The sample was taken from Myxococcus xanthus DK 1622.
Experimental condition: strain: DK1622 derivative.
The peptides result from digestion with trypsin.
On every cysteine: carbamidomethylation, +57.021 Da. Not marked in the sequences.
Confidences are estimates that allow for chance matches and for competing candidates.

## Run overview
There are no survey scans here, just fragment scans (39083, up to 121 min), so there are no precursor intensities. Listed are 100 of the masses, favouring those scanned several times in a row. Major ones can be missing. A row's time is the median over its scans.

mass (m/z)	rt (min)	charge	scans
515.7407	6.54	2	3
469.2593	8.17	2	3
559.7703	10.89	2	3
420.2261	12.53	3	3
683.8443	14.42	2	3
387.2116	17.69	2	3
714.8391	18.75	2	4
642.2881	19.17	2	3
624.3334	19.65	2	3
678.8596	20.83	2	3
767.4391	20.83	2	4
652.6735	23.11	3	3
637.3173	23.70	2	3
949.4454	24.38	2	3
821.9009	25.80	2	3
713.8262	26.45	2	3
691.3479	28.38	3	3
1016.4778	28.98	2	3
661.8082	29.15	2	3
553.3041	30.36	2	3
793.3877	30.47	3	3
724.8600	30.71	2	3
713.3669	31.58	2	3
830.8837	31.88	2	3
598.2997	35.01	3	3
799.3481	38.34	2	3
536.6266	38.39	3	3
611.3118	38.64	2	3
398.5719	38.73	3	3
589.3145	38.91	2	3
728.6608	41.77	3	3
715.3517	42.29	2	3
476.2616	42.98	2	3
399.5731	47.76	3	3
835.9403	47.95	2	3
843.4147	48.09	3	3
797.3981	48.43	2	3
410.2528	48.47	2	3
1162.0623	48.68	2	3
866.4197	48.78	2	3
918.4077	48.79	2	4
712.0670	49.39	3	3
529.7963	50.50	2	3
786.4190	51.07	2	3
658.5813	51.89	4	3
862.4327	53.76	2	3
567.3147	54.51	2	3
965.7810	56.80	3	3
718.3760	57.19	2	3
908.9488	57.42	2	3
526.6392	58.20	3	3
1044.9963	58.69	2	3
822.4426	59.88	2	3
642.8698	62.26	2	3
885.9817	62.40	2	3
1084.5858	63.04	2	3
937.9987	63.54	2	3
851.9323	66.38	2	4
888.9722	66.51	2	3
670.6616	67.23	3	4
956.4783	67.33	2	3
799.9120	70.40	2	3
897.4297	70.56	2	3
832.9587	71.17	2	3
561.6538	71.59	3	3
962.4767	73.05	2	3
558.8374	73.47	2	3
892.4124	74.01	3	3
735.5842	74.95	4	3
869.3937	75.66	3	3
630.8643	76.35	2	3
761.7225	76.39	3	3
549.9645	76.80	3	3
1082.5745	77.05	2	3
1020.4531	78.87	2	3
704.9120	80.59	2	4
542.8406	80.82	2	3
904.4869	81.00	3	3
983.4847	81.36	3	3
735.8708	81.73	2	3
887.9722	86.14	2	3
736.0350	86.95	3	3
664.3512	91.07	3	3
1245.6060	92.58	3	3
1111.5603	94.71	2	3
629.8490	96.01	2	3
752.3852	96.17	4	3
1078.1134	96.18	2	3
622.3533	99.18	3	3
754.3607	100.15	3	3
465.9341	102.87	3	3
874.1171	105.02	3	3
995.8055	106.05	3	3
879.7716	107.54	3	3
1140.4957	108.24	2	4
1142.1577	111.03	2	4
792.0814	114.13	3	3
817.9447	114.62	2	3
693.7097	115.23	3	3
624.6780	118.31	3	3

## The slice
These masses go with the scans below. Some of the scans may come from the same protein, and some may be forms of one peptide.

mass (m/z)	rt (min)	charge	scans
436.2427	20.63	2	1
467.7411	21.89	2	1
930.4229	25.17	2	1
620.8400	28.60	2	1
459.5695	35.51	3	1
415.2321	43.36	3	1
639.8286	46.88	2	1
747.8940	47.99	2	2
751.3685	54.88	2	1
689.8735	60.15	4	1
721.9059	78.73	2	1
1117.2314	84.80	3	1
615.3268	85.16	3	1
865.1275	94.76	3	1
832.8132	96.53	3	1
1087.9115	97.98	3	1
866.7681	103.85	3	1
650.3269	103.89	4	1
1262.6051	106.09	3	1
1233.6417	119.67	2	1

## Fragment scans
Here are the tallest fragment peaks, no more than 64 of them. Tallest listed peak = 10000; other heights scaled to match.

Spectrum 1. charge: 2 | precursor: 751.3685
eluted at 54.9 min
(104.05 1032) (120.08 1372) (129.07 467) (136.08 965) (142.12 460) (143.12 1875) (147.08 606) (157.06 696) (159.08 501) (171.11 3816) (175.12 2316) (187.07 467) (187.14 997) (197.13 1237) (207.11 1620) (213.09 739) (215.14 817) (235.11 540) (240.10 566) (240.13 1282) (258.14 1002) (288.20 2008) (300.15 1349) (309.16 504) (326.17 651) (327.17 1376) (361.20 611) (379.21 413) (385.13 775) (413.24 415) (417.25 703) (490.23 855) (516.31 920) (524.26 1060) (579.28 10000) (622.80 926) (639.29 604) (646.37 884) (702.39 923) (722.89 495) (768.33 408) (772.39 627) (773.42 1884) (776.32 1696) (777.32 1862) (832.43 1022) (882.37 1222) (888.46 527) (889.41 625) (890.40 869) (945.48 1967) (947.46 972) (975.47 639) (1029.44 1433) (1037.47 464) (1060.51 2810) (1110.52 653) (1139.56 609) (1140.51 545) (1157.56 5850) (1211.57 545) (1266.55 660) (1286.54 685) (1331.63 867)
Putative peptide: none found

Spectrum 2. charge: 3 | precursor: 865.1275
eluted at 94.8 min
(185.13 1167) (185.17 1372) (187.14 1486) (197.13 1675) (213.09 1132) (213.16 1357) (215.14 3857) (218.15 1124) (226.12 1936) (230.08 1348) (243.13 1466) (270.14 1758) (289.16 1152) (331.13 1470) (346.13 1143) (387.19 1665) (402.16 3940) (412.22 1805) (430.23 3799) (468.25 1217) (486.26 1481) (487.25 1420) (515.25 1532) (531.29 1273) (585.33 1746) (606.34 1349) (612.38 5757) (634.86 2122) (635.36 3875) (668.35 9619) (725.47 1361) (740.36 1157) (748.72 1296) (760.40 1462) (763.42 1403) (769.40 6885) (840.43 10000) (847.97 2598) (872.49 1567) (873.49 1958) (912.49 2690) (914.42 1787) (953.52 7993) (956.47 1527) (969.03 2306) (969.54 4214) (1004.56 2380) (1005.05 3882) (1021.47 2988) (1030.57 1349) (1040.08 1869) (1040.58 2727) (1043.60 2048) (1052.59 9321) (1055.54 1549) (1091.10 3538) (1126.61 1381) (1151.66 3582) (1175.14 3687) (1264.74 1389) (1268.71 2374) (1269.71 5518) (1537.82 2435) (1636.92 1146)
Putative peptide: unidentified

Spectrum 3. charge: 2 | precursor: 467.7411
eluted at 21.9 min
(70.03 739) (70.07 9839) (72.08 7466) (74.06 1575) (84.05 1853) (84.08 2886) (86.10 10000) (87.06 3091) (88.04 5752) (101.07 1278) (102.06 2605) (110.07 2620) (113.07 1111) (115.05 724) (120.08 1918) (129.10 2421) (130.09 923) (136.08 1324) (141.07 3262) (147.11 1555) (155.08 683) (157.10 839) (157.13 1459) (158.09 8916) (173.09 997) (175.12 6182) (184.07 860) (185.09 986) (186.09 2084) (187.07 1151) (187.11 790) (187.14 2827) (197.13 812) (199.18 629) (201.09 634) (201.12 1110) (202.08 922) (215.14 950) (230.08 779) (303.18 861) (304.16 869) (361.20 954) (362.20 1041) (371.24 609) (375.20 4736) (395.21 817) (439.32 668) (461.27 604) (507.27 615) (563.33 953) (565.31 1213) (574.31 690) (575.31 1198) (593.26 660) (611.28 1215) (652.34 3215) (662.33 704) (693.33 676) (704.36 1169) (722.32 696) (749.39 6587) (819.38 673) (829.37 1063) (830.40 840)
Putative peptide: NAPSNYLR
Chance of being right: 99%
Could also be: none close
Ions assigned: 70.07 -> P immonium; 86.10 -> L/I immonium; 87.06 -> a1; 136.08 -> Y immonium; 157.10 -> internal-PS-CO; 158.09 -> a2; 175.12 -> y1; 184.07 -> internal-SN-H2O; 185.09 -> internal-PS; 186.09 -> b2; 202.08 -> internal-SN; 375.20 -> y6 2+; 565.31 -> y4; 652.34 -> y5; 749.39 -> y6

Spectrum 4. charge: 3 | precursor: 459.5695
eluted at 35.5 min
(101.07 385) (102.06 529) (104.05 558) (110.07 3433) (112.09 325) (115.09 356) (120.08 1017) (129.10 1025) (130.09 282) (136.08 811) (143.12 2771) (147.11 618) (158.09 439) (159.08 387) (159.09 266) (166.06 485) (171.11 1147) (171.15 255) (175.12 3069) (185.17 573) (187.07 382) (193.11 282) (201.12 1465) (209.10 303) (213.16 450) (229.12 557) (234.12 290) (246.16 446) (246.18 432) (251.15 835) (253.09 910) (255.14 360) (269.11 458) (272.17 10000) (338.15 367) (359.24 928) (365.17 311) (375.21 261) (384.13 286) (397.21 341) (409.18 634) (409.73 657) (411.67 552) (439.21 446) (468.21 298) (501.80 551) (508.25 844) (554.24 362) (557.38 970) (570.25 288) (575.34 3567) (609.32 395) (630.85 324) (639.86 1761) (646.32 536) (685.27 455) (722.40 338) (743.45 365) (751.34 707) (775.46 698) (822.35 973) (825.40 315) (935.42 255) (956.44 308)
Putative peptide: AVIHMGIMHDPR
Chance of being right: 99%
Could also be: none close
Ions assigned: 104.05 -> M immonium; 110.07 -> H immonium; 112.09 -> R-NH3 immonium; 143.12 -> a2; 158.09 -> y1-NH3; 171.11 -> b2; 175.12 -> y1; 185.17 -> internal-VI-CO; 213.16 -> internal-VI; 251.15 -> internal-IH; 253.09 -> internal-HD; 255.14 -> y2-NH3; 269.11 -> internal-HM; 272.17 -> y2; 365.17 -> y9 3+; 384.13 -> internal-MHD; 439.21 -> internal-IHMG; 609.32 -> b6; 722.40 -> b7; 825.40 -> y7; 956.44 -> y8

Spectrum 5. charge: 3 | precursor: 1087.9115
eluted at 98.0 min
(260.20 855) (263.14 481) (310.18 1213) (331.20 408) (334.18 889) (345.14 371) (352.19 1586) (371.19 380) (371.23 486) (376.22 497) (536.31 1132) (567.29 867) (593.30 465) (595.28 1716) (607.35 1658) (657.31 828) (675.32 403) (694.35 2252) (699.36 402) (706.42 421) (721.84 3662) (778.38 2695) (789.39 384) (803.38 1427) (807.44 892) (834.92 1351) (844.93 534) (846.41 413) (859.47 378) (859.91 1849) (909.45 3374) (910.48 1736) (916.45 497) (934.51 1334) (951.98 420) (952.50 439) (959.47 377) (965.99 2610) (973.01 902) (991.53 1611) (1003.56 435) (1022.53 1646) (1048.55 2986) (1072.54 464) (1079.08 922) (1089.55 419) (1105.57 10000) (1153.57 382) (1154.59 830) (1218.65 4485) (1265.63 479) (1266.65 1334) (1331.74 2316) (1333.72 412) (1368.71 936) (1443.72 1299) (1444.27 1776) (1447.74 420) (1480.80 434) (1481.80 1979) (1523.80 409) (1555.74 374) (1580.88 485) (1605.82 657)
Putative peptide: VIYPGLTSHPDHATAQELLLGGGPMVAFEIK
Chance of being right: 90%
Could also be: none close
Ions assigned: 260.20 -> y2; 371.23 -> y3-H2O; 376.22 -> b3; 536.31 -> y4; 607.35 -> y5; 675.32 -> internal-PMVAFE; 706.42 -> y6; 844.93 -> b16 2+; 909.45 -> b17 2+; 934.51 -> y8; 965.99 -> b18 2+; 991.53 -> y9; 1022.53 -> b19 2+; 1048.55 -> y10; 1079.08 -> b20 2+; 1105.57 -> y11; 1218.65 -> y12; 1331.74 -> y13

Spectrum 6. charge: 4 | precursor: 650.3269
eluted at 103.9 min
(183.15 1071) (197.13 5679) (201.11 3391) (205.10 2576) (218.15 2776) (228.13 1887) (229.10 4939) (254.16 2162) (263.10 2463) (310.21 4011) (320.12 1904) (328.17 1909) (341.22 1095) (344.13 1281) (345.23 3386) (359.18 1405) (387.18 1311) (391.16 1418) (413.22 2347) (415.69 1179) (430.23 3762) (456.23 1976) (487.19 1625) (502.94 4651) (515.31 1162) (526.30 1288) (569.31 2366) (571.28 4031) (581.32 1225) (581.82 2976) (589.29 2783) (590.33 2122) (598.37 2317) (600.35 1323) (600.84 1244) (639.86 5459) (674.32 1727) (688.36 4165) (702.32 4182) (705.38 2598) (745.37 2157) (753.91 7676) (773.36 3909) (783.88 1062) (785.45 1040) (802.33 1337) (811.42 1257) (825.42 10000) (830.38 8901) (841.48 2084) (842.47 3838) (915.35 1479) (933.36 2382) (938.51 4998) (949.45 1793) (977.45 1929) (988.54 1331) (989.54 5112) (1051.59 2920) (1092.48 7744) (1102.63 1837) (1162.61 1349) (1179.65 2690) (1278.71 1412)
Putative peptide: RPWMMAGFDPMVQLIHVEDVAR
Chance of being right: 99%
Could also be: none close
Ions assigned: 201.11 -> internal-PM-CO; 205.10 -> internal-GF; 228.13 -> internal-VQ; 229.10 -> internal-PM; 254.16 -> b2; 263.10 -> internal-FD; 320.12 -> internal-GFD; 328.17 -> internal-PMV; 341.22 -> internal-VQL; 344.13 -> internal-DPM; 345.23 -> y3; 359.18 -> internal-MVQ; 387.18 -> b6 2+; 391.16 -> internal-AGFD; 413.22 -> y7 2+; 415.69 -> b7 2+; 456.23 -> internal-PMVQ; 502.94 -> y13 3+; 526.30 -> y9 2+; 569.31 -> internal-PMVQL; 571.28 -> b4; 581.32 -> y10-H2O 2+; 581.82 -> y10-NH3 2+; 589.29 -> y5; 590.33 -> y10 2+; 639.86 -> y11 2+; 674.32 -> a5; 688.36 -> y6; 702.32 -> b5; 705.38 -> y12 2+; 745.37 -> a6; 753.91 -> y13 2+; 773.36 -> b6; 811.42 -> y14 2+; 825.42 -> y7; 830.38 -> b7; 938.51 -> y8; 949.45 -> a8; 977.45 -> b8; 1051.59 -> y9; 1092.48 -> b9; 1162.61 -> y10-NH3; 1179.65 -> y10; 1278.71 -> y11

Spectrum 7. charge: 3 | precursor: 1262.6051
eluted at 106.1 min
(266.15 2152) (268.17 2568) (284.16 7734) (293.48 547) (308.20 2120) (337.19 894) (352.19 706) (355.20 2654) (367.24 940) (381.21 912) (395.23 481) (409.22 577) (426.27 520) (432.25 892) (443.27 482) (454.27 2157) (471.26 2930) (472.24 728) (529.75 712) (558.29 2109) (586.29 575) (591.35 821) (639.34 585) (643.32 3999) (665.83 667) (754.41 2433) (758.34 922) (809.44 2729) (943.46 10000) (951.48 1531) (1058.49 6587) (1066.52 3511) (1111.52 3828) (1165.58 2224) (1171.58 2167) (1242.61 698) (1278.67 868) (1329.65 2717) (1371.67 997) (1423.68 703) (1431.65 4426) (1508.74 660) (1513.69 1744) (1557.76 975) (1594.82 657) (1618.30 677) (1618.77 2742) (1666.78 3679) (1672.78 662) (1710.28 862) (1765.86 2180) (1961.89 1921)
Putative peptide: AVPVSPPIYPAAVNWFDSSDDLDSALDGKDYAYAR
Chance of being right: 90%
Could also be: none close
Ions assigned: 266.15 -> internal-PVS-H2O; 268.17 -> b3; 284.16 -> internal-PVS; 308.20 -> internal-PPI; 367.24 -> b4; 381.21 -> internal-PVSP; 395.23 -> internal-SPPI; 409.22 -> y3; 454.27 -> b5; 471.26 -> internal-PPIY; 472.24 -> y8 2+; 529.75 -> y9 2+; 586.29 -> y10 2+; 591.35 -> internal-PVSPPI; 643.32 -> y5; 758.34 -> y6; 943.46 -> y8; 1058.49 -> y9; 1171.58 -> y10; 1242.61 -> y11; 1329.65 -> y12; 1431.65 -> y26 2+; 1557.76 -> y14; 1666.78 -> y30 2+; 1672.78 -> y15; 1710.28 -> y31 2+; 1961.89 -> y18

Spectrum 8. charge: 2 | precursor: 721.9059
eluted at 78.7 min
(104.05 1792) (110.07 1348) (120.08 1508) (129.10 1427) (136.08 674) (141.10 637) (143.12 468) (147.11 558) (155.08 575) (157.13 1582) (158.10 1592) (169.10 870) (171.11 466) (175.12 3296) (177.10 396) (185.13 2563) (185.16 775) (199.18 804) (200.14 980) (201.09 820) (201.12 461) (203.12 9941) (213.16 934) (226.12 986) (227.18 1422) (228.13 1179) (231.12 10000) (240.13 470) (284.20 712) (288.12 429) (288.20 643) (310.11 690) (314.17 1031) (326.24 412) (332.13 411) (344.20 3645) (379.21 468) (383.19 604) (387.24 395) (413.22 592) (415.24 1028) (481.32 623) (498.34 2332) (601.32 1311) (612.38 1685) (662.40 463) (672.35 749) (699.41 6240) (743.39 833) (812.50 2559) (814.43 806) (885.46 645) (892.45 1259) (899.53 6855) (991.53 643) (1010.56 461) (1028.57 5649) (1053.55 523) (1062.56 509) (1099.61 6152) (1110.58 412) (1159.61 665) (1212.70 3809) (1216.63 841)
Putative peptide: MVLAESISNPLLR
Chance of being right: 99%
Could also be: none close
Ions assigned: 104.05 -> M immonium; 157.13 -> internal-LA-CO; 175.12 -> y1; 185.13 -> internal-LA; 185.16 -> internal-VL-CO; 199.18 -> internal-LL-CO; 201.09 -> internal-AE; 201.12 -> internal-SI; 203.12 -> a2; 213.16 -> internal-VL; 227.18 -> internal-LL; 231.12 -> b2; 284.20 -> internal-VLA; 288.12 -> internal-AES; 288.20 -> y2; 314.17 -> internal-LAE; 344.20 -> b3; 387.24 -> a4; 415.24 -> b4; 481.32 -> y4-NH3; 498.34 -> y4; 612.38 -> y5; 699.41 -> y6; 812.50 -> y7; 899.53 -> y8; 1010.56 -> y9-H2O; 1028.57 -> y9; 1099.61 -> y10; 1212.70 -> y11
Looks chimeric with: NLGPAVDDLNFIR, 2+, precursor 722.38. Ions: 228.13 -> b2; 662.40 -> y5; 892.45 -> y7; 991.53 -> y8; 1062.56 -> y9; 1159.61 -> y10; 1216.63 -> y11

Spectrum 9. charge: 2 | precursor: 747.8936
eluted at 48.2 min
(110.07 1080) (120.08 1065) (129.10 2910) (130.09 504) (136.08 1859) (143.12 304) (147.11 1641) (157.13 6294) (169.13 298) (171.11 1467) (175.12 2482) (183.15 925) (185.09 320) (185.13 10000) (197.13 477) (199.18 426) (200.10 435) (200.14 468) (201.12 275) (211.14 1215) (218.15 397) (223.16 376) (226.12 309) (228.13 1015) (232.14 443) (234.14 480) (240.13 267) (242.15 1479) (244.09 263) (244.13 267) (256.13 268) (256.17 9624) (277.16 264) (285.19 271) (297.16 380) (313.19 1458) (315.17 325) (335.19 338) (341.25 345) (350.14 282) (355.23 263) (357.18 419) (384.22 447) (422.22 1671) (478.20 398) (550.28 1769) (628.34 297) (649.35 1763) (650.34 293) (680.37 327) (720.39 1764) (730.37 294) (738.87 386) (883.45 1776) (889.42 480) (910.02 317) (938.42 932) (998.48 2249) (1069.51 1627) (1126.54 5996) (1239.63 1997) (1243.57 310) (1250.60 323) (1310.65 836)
Putative peptide: ALALGADYAVQSTSK
Chance of being right: 99%
Could also be: none close
Ions assigned: 129.10 -> y1-H2O; 130.09 -> y1-NH3; 136.08 -> Y immonium; 143.12 -> internal-LG-CO; 147.11 -> y1; 157.13 -> a2; 171.11 -> internal-LG; 185.13 -> b2; 200.14 -> internal-VQ-CO; 228.13 -> internal-VQ; 234.14 -> y2; 242.15 -> internal-ALG; 244.09 -> internal-GAD; 256.17 -> b3; 297.16 -> internal-VQS-H2O; 313.19 -> internal-ALGA; 315.17 -> internal-VQS; 335.19 -> y3; 350.14 -> internal-ADY; 355.23 -> internal-LALG; 357.18 -> internal-LGAD; 422.22 -> y4; 550.28 -> y5; 649.35 -> y6; 720.39 -> y7; 883.45 -> y8; 998.48 -> y9; 1069.51 -> y10; 1126.54 -> y11; 1239.63 -> y12; 1310.65 -> y13

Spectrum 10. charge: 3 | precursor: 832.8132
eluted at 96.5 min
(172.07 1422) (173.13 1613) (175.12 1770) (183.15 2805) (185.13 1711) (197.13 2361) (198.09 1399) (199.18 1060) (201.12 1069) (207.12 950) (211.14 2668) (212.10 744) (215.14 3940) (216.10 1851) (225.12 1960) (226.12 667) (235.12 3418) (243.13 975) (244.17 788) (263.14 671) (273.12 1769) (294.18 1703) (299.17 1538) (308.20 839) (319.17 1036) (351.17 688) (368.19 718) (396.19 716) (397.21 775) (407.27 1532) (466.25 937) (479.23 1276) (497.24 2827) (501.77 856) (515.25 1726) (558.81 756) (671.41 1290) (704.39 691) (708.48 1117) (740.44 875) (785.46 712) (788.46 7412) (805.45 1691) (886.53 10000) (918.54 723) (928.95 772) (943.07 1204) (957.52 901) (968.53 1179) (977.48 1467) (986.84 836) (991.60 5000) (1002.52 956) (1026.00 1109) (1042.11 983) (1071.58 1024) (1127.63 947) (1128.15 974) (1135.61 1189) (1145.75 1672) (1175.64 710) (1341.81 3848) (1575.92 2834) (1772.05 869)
Putative peptide: ELGNTPIPVPHPVARPLLGMLFK
Chance of being right: 99%
Could also be: none close
Ions assigned: 172.07 -> internal-GN; 183.15 -> internal-PI-CO; 197.13 -> internal-PV; 198.09 -> internal-NT-H2O; 207.12 -> internal-PH-CO; 211.14 -> internal-PI; 215.14 -> a2; 216.10 -> internal-NT; 225.12 -> b2-H2O; 235.12 -> internal-PH; 243.13 -> b2; 273.12 -> internal-GNT; 294.18 -> y2; 308.20 -> internal-PIP; 396.19 -> b4-H2O; 407.27 -> y3; 497.24 -> b5-H2O; 515.25 -> b5; 671.41 -> y12 2+; 788.46 -> y14 2+; 886.53 -> y16 2+; 918.54 -> y8; 943.07 -> y17 2+; 991.60 -> y18 2+; 1042.11 -> y19 2+; 1127.63 -> y21 2+; 1175.64 -> b22 2+; 1341.81 -> y12; 1575.92 -> y14; 1772.05 -> y16

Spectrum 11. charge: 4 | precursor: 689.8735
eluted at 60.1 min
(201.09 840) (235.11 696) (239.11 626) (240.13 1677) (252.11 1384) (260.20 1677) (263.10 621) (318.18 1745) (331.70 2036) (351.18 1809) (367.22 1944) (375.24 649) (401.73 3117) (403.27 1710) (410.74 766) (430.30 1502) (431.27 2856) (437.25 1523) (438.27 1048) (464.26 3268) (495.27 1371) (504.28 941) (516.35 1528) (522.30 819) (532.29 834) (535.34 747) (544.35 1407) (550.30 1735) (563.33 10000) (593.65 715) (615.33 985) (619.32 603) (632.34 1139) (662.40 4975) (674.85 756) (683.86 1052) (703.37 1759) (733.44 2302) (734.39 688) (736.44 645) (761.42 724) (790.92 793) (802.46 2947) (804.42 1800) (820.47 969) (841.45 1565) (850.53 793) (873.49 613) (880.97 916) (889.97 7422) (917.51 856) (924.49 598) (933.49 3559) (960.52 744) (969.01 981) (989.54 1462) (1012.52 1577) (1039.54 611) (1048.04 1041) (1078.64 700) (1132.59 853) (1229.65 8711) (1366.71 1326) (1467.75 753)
Putative peptide: HNVLVVASASPTLTHPSQLTAQELSR
Chance of being right: 99%
Could also be: none close
Ions assigned: 239.11 -> internal-TH; 252.11 -> b2; 331.70 -> b6 2+; 351.18 -> b3; 367.22 -> b7 2+; 375.24 -> y3; 401.73 -> b8-H2O 2+; 410.74 -> b8 2+; 437.25 -> b9-H2O 2+; 464.26 -> b4; 504.28 -> y4; 550.30 -> internal-PTLTH; 563.33 -> b5; 593.65 -> y16 3+; 615.33 -> y11 2+; 632.34 -> y5; 662.40 -> b6; 674.85 -> y12-H2O 2+; 683.86 -> y12 2+; 703.37 -> y6; 733.44 -> b7; 790.92 -> y14 2+; 802.46 -> b8-H2O; 804.42 -> y7; 820.47 -> b8; 841.45 -> y15 2+; 873.49 -> b9-H2O; 880.97 -> y16-H2O 2+; 889.97 -> y16 2+; 917.51 -> y8; 924.49 -> y17-H2O 2+; 933.49 -> y17 2+; 969.01 -> y18 2+; 1012.52 -> y19 2+; 1048.04 -> y20 2+; 1132.59 -> y10; 1229.65 -> y11; 1366.71 -> y12; 1467.75 -> y13

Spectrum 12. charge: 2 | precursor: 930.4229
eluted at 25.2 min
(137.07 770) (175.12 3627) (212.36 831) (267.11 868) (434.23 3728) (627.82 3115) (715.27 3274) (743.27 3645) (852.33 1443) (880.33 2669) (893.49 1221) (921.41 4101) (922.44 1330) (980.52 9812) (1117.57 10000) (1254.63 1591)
Putative peptide: MSEEEHHSFNVVGTTR
Chance of being right: 90%
Could also be: none close
Ions assigned: 175.12 -> y1; 267.11 -> internal-EH; 434.23 -> y4; 627.82 -> y11 2+; 715.27 -> a6; 743.27 -> b6; 852.33 -> a7; 880.33 -> b7; 893.49 -> y8; 921.41 -> prec-H2O 2+; 980.52 -> y9; 1117.57 -> y10; 1254.63 -> y11

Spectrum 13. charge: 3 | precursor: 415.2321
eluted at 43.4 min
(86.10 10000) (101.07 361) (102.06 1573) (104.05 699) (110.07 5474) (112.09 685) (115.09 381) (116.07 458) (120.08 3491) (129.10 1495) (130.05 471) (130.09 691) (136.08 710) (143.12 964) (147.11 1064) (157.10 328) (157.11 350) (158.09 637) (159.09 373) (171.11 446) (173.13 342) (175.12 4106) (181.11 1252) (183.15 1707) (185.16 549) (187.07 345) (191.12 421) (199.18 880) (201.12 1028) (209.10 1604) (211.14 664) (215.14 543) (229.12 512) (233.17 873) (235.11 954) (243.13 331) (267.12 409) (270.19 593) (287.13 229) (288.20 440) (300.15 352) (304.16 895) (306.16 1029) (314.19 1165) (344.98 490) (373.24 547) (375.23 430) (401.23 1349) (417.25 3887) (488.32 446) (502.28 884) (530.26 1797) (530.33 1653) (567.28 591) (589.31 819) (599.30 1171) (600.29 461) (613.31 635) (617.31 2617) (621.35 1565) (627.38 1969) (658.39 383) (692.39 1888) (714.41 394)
Putative peptide: RLMESPLLER
Chance of being right: 99%
Could also be: none close
Ions assigned: 86.10 -> L/I immonium; 102.06 -> E immonium; 104.05 -> M immonium; 112.09 -> R-NH3 immonium; 157.11 -> y1-H2O; 158.09 -> y1-NH3; 175.12 -> y1; 183.15 -> internal-PL-CO; 201.12 -> b3 2+; 211.14 -> internal-PL; 215.14 -> internal-LE-CO; 243.13 -> internal-LE; 270.19 -> b2; 287.13 -> y2-NH3; 300.15 -> b5-H2O 2+; 304.16 -> y2; 314.19 -> y5 2+; 373.24 -> a3; 401.23 -> b3; 417.25 -> y3; 530.33 -> y4; 589.31 -> a5; 599.30 -> b5-H2O; 617.31 -> b5; 627.38 -> y5; 714.41 -> y6

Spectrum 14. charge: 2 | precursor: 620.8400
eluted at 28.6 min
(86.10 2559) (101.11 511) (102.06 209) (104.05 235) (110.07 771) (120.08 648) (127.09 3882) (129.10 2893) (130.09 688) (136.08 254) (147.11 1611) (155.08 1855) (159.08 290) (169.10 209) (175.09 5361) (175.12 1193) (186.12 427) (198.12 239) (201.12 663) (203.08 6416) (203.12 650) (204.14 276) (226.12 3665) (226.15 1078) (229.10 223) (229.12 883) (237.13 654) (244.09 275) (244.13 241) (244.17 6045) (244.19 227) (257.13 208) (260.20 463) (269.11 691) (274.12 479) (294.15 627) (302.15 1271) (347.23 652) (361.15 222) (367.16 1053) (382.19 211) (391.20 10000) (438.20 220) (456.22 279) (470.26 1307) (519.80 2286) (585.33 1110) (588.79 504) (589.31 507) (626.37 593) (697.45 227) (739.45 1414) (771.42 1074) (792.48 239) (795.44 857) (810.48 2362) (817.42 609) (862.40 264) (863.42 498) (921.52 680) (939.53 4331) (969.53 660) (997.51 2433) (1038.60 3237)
Putative peptide: AMVEALRPEPK
Chance of being right: 99%
Could also be: none close
Ions assigned: 86.10 -> L/I immonium; 101.11 -> K immonium; 102.06 -> E immonium; 104.05 -> M immonium; 129.10 -> y1-H2O; 130.09 -> y1-NH3; 147.11 -> y1; 175.09 -> a2; 201.12 -> internal-VE-CO; 203.08 -> b2; 226.15 -> y2-H2O; 229.12 -> internal-VE; 244.17 -> y2; 302.15 -> b3; 470.26 -> y4; 519.80 -> y9 2+; 585.33 -> y10 2+; 626.37 -> y5; 739.45 -> y6; 771.42 -> b7; 792.48 -> y7-H2O; 810.48 -> y7; 921.52 -> y8-H2O; 939.53 -> y8; 997.51 -> b9; 1038.60 -> y9

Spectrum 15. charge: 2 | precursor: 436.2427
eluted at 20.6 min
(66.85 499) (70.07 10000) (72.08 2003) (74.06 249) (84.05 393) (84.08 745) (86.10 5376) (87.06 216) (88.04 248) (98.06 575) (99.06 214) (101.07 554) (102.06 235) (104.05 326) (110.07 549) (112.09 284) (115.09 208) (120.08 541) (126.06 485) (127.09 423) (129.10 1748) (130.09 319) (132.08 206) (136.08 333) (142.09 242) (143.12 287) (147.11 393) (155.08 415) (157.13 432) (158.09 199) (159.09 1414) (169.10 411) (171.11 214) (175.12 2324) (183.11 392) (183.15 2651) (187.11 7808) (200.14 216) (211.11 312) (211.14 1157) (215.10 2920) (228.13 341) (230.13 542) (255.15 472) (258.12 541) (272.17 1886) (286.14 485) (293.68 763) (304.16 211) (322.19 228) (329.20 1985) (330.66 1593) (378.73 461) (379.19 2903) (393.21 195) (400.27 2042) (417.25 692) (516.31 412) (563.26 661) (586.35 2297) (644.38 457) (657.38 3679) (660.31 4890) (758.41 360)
Putative peptide: DVAWKPR
Chance of being right: 99%
Could also be: none close
Ions assigned: 70.07 -> P immonium; 72.08 -> V immonium; 84.08 -> K-NH3 immonium; 88.04 -> a1; 112.09 -> R-NH3 immonium; 143.12 -> internal-VA-CO; 158.09 -> y1-NH3; 159.09 -> W immonium; 171.11 -> internal-VA; 175.12 -> y1; 187.11 -> a2; 215.10 -> b2; 230.13 -> internal-AW-CO; 255.15 -> y2-NH3; 258.12 -> internal-AW; 272.17 -> y2; 286.14 -> b3; 293.68 -> y4 2+; 329.20 -> y5 2+; 378.73 -> y6 2+; 400.27 -> y3; 586.35 -> y4; 657.38 -> y5

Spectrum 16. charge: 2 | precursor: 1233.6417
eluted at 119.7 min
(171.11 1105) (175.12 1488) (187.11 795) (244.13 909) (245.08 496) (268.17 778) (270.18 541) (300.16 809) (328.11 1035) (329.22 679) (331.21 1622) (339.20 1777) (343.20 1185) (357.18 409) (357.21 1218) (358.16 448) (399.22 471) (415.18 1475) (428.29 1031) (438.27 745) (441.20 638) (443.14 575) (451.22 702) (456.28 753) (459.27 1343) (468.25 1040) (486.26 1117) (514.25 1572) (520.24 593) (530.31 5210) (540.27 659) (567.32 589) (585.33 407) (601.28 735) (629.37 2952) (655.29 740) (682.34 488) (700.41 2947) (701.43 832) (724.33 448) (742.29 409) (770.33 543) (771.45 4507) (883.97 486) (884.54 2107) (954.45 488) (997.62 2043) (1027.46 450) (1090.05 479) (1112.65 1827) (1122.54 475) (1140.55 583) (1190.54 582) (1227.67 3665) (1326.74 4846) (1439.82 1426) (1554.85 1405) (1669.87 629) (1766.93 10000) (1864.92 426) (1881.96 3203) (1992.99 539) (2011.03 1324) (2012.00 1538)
Putative peptide: VSVGLEDPDDIVDDLLAAVAQGVR
Chance of being right: 99%
Could also be: none close
Ions assigned: 171.11 -> internal-GL; 175.12 -> y1; 187.11 -> b2; 244.13 -> internal-SVG; 245.08 -> internal-ED; 268.17 -> b3-H2O; 270.18 -> internal-VGL; 300.16 -> internal-GLE; 328.11 -> internal-DPD; 331.21 -> y3; 343.20 -> b4; 357.21 -> internal-SVGL; 358.16 -> internal-LED; 399.22 -> internal-VGLE; 415.18 -> internal-GLED; 428.29 -> a5; 438.27 -> b5-H2O; 441.20 -> internal-PDDI; 443.14 -> internal-DPDD; 456.28 -> b5; 459.27 -> y4; 530.31 -> y5; 540.27 -> internal-PDDIV; 567.32 -> b6-H2O; 585.33 -> b6; 629.37 -> y6; 682.34 -> b7-H2O; 700.41 -> y7; 771.45 -> y8; 883.97 -> y17 2+; 884.54 -> y9; 997.62 -> y10; 1027.46 -> b10; 1112.65 -> y11; 1122.54 -> b11-H2O; 1140.55 -> b11; 1227.67 -> y12; 1326.74 -> y13; 1439.82 -> y14; 1554.85 -> y15; 1669.87 -> y16; 1766.93 -> y17; 1864.92 -> y18-NH3; 1881.96 -> y18; 1992.99 -> y19-H2O

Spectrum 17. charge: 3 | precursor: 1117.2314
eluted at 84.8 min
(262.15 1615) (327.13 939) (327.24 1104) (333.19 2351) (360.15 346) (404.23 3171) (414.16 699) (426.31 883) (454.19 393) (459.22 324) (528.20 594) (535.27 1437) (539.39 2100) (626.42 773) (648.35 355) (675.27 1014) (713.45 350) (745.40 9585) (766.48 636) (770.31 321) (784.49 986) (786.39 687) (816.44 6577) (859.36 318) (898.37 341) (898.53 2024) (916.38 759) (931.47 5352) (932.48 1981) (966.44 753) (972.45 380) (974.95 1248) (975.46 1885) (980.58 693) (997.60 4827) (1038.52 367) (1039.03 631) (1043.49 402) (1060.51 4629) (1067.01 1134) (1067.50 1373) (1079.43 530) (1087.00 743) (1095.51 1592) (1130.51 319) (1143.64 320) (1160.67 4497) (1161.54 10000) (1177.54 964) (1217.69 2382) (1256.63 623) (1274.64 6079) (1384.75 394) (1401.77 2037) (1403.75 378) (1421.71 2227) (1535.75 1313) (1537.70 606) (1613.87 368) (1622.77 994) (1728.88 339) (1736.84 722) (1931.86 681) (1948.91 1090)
Putative peptide: KVVVLSSANVYGPSPDNSNFLTEDAPLMAASR
Chance of being right: 99%
Could also be: none close
Ions assigned: 262.15 -> y2; 327.13 -> internal-PDN; 327.24 -> b3; 333.19 -> y3; 360.15 -> internal-SSAN; 404.23 -> y4; 414.16 -> internal-SPDN; 426.31 -> b4; 528.20 -> internal-PDNSN; 535.27 -> y5; 539.39 -> b5; 626.42 -> b6; 648.35 -> y6; 675.27 -> internal-PDNSNF; 713.45 -> b7; 745.40 -> y7; 766.48 -> b8-H2O; 784.49 -> b8; 816.44 -> y8; 898.53 -> b9; 931.47 -> y9; 966.44 -> y18-NH3 2+; 974.95 -> y18 2+; 975.46 -> y18 2+ M+1; 980.58 -> b10-NH3; 997.60 -> b10; 1038.52 -> b20 2+; 1039.03 -> b20 2+ M+1; 1043.49 -> y10-NH3; 1060.51 -> y10; 1067.01 -> y20 2+; 1087.00 -> y21-NH3 2+; 1095.51 -> y21 2+; 1143.64 -> b11-NH3; 1160.67 -> b11; 1161.54 -> y11; 1217.69 -> b12; 1256.63 -> y12-H2O; 1274.64 -> y12; 1384.75 -> b14-NH3; 1401.77 -> b14; 1421.71 -> y13; 1535.75 -> y14; 1613.87 -> b16; 1622.77 -> y15; 1736.84 -> y16; 1931.86 -> y18-NH3; 1948.91 -> y18

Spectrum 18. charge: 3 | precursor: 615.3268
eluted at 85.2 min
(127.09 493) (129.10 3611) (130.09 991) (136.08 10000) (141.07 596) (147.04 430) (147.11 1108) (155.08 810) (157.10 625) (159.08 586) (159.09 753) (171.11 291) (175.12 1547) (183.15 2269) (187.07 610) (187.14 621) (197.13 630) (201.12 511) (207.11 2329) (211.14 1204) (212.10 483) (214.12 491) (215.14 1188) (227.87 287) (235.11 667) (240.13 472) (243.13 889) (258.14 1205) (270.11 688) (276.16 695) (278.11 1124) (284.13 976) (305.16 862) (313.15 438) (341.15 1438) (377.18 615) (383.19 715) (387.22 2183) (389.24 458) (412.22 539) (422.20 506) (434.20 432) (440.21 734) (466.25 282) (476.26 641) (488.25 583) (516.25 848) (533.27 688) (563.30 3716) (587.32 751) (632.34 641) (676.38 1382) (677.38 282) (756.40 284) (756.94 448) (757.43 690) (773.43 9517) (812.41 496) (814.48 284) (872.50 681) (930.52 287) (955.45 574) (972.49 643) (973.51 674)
Putative peptide: GVYNVVGPGEVPLSAVMR
Chance of being right: 99%
Could also be: none close
Ions assigned: 127.09 -> internal-GP-CO; 129.10 -> a2; 136.08 -> Y immonium; 141.07 -> internal-SA-H2O; 155.08 -> internal-GP; 157.10 -> b2; 159.08 -> internal-SA; 171.11 -> internal-AV; 175.12 -> y1; 183.15 -> internal-PL-CO; 187.07 -> internal-GE; 197.13 -> internal-VP; 201.12 -> internal-LS; 211.14 -> internal-PL; 212.10 -> internal-GPG; 214.12 -> internal-NV; 240.13 -> internal-SAV-H2O; 258.14 -> internal-SAV; 278.11 -> internal-YN; 284.13 -> internal-PGE; 341.15 -> internal-GPGE; 377.18 -> internal-VYN; 383.19 -> internal-PGEV; 387.22 -> y7 2+; 434.20 -> b4; 476.26 -> y4; 516.25 -> b5-NH3; 533.27 -> b5; 563.30 -> y5; 632.34 -> b6; 676.38 -> y6; 756.40 -> y7-NH3; 773.43 -> y7; 872.50 -> y8; 955.45 -> b10-NH3; 972.49 -> b10

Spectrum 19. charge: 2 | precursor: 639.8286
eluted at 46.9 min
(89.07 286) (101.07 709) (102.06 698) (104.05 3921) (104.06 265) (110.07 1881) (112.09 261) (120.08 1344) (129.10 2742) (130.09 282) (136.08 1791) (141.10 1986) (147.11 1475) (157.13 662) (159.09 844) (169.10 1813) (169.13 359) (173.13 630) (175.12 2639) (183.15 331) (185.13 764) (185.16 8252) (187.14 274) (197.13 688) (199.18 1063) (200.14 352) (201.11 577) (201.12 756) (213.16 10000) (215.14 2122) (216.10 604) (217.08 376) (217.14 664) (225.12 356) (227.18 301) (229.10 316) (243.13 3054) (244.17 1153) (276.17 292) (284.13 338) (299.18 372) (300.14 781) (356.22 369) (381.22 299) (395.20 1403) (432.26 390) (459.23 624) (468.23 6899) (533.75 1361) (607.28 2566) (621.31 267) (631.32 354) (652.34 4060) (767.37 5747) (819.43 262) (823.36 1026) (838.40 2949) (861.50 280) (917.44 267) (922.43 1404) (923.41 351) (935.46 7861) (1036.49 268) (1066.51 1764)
Putative peptide: LVMPADGYGVTR
Chance of being right: 99%
Could also be: none close
Ions assigned: 104.05 -> M immonium; 112.09 -> R-NH3 immonium; 136.08 -> Y immonium; 141.10 -> internal-PA-CO; 169.10 -> internal-PA; 173.13 -> internal-VT-CO; 175.12 -> y1; 185.16 -> a2; 201.11 -> internal-MP-CO; 201.12 -> internal-VT; 213.16 -> b2; 229.10 -> internal-MP; 276.17 -> y2; 284.13 -> internal-PAD; 300.14 -> internal-MPA; 432.26 -> y4; 459.23 -> y9-H2O 2+; 468.23 -> y9 2+; 533.75 -> y10 2+; 652.34 -> y6; 767.37 -> y7; 838.40 -> y8; 917.44 -> y9-H2O; 935.46 -> y9; 1066.51 -> y10
Looks chimeric with: ELIVTDPDGYR, 2+, precursor 639.32. Ions: 243.13 -> b2; 356.22 -> b3; 395.20 -> y3; 607.28 -> y5; 823.36 -> y7; 922.43 -> y8

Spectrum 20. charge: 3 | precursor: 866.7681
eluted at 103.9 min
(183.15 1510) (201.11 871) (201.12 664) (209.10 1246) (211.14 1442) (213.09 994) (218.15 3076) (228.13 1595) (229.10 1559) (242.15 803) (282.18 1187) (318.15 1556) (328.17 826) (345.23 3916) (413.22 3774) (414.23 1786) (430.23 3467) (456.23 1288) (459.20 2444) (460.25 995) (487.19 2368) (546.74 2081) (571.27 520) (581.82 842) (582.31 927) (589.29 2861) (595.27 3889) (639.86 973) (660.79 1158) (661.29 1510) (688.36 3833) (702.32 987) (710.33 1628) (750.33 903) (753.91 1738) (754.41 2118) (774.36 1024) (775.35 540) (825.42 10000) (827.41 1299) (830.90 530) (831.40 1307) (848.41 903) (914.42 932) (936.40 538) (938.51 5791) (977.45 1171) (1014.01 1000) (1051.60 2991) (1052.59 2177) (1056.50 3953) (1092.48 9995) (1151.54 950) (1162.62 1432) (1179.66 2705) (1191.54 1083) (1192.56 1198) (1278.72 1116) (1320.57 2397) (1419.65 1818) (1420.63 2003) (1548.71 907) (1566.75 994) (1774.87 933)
The same neutral mass as scan 6, at another charge and at about the same time. The peaks in common include scan 6's y7, y7 2+, y8, y9, y10, y11, y11 2+ and y13 2+.
Putative peptide: RPWMMAGFDPMVQLIHVEDVAR
Chance of being right: 99%
Could also be: none close
Ions assigned: 201.11 -> internal-PM-CO; 213.09 -> internal-DP; 228.13 -> internal-VQ; 229.10 -> internal-PM; 242.15 -> internal-QL; 345.23 -> y3; 413.22 -> y7 2+; 456.23 -> internal-PMVQ; 460.25 -> y4; 546.74 -> b9 2+; 571.27 -> b4; 581.82 -> y10-NH3 2+; 589.29 -> y5; 595.27 -> b10 2+; 639.86 -> y11 2+; 660.79 -> b11 2+; 661.29 -> b11 2+ M+1; 688.36 -> y6; 702.32 -> b5; 710.33 -> b12 2+; 753.91 -> y13 2+; 754.41 -> y13 2+ M+1; 774.36 -> b13 2+; 825.42 -> y7; 830.90 -> b14 2+; 938.51 -> y8; 977.45 -> b8; 1051.60 -> y9; 1092.48 -> b9; 1162.62 -> y10-NH3; 1179.66 -> y10; 1278.72 -> y11; 1320.57 -> b11; 1419.65 -> b12

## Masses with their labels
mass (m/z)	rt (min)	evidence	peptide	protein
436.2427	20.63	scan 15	DVAWKPR	UDP-glucose 4-epimerase (Q1DAY8)
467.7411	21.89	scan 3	NAPSNYLR	UDP-glucose 4-epimerase (Q1DAY8)
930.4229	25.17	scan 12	MSEEEHHSFNVVGTTR	UDP-glucose 4-epimerase (Q1DAY8)
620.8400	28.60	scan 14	AMVEALRPEPK	UDP-glucose 4-epimerase (Q1DAY8)
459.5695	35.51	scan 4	AVIHMGIMHDPR	UDP-glucose 4-epimerase (Q1DAY8)
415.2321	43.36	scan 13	RLMESPLLER	Cys/Met metabolism PLP-dependent enzyme (Q1DAY0)
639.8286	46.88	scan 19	LVMPADGYGVTR	Cys/Met metabolism PLP-dependent enzyme (Q1DAY0)
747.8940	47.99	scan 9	ALALGADYAVQSTSK	Cys/Met metabolism PLP-dependent enzyme (Q1DAY0)
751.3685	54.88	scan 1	unassigned	-
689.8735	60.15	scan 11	HNVLVVASASPTLTHPSQLTAQELSR	Uncharacterized protein (Q1D0K0)
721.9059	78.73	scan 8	MVLAESISNPLLR	Cys/Met metabolism PLP-dependent enzyme (Q1DAY0)
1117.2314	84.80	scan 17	KVVVLSSANVYGPSPDNSNFLTEDAPLMAASR	UDP-glucose 4-epimerase (Q1DAY8)
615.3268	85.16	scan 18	GVYNVVGPGEVPLSAVMR	UDP-glucose 4-epimerase (Q1DAY8)
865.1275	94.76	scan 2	unassigned	-
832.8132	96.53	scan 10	ELGNTPIPVPHPVARPLLGMLFK	UDP-glucose 4-epimerase (Q1DAY8)
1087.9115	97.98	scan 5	VIYPGLTSHPDHATAQELLLGGGPMVAFEIK	Cys/Met metabolism PLP-dependent enzyme (Q1DAY0)
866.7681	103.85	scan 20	RPWMMAGFDPMVQLIHVEDVAR	UDP-glucose 4-epimerase (Q1DAY8)
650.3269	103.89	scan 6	RPWMMAGFDPMVQLIHVEDVAR	UDP-glucose 4-epimerase (Q1DAY8)
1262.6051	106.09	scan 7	AVPVSPPIYPAAVNWFDSSDDLDSALDGKDYAYAR	Cys/Met metabolism PLP-dependent enzyme (Q1DAY0)
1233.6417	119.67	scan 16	VSVGLEDPDDIVDDLLAAVAQGVR	Cys/Met metabolism PLP-dependent enzyme (Q1DAY0)

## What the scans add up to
- Scans 3, 4, 6, 10, 12, 14, 15, 17, 18 and 20: 9 peptides of UDP-glucose 4-epimerase (MXAN_1947, Q1DAY8). These scans cover residues 66-93, 105-136, 177-184, 187-260 and 288-294 of its 307 residues.
- Scans 5, 7, 8, 9, 13, 16 and 19: 7 peptides of Cys/Met metabolism PLP-dependent enzyme (MXAN_1955, Q1DAY0). These scans cover residues 21-55, 102-113, 148-160, 192-206, 272-312 and 370-393 of its 394 residues.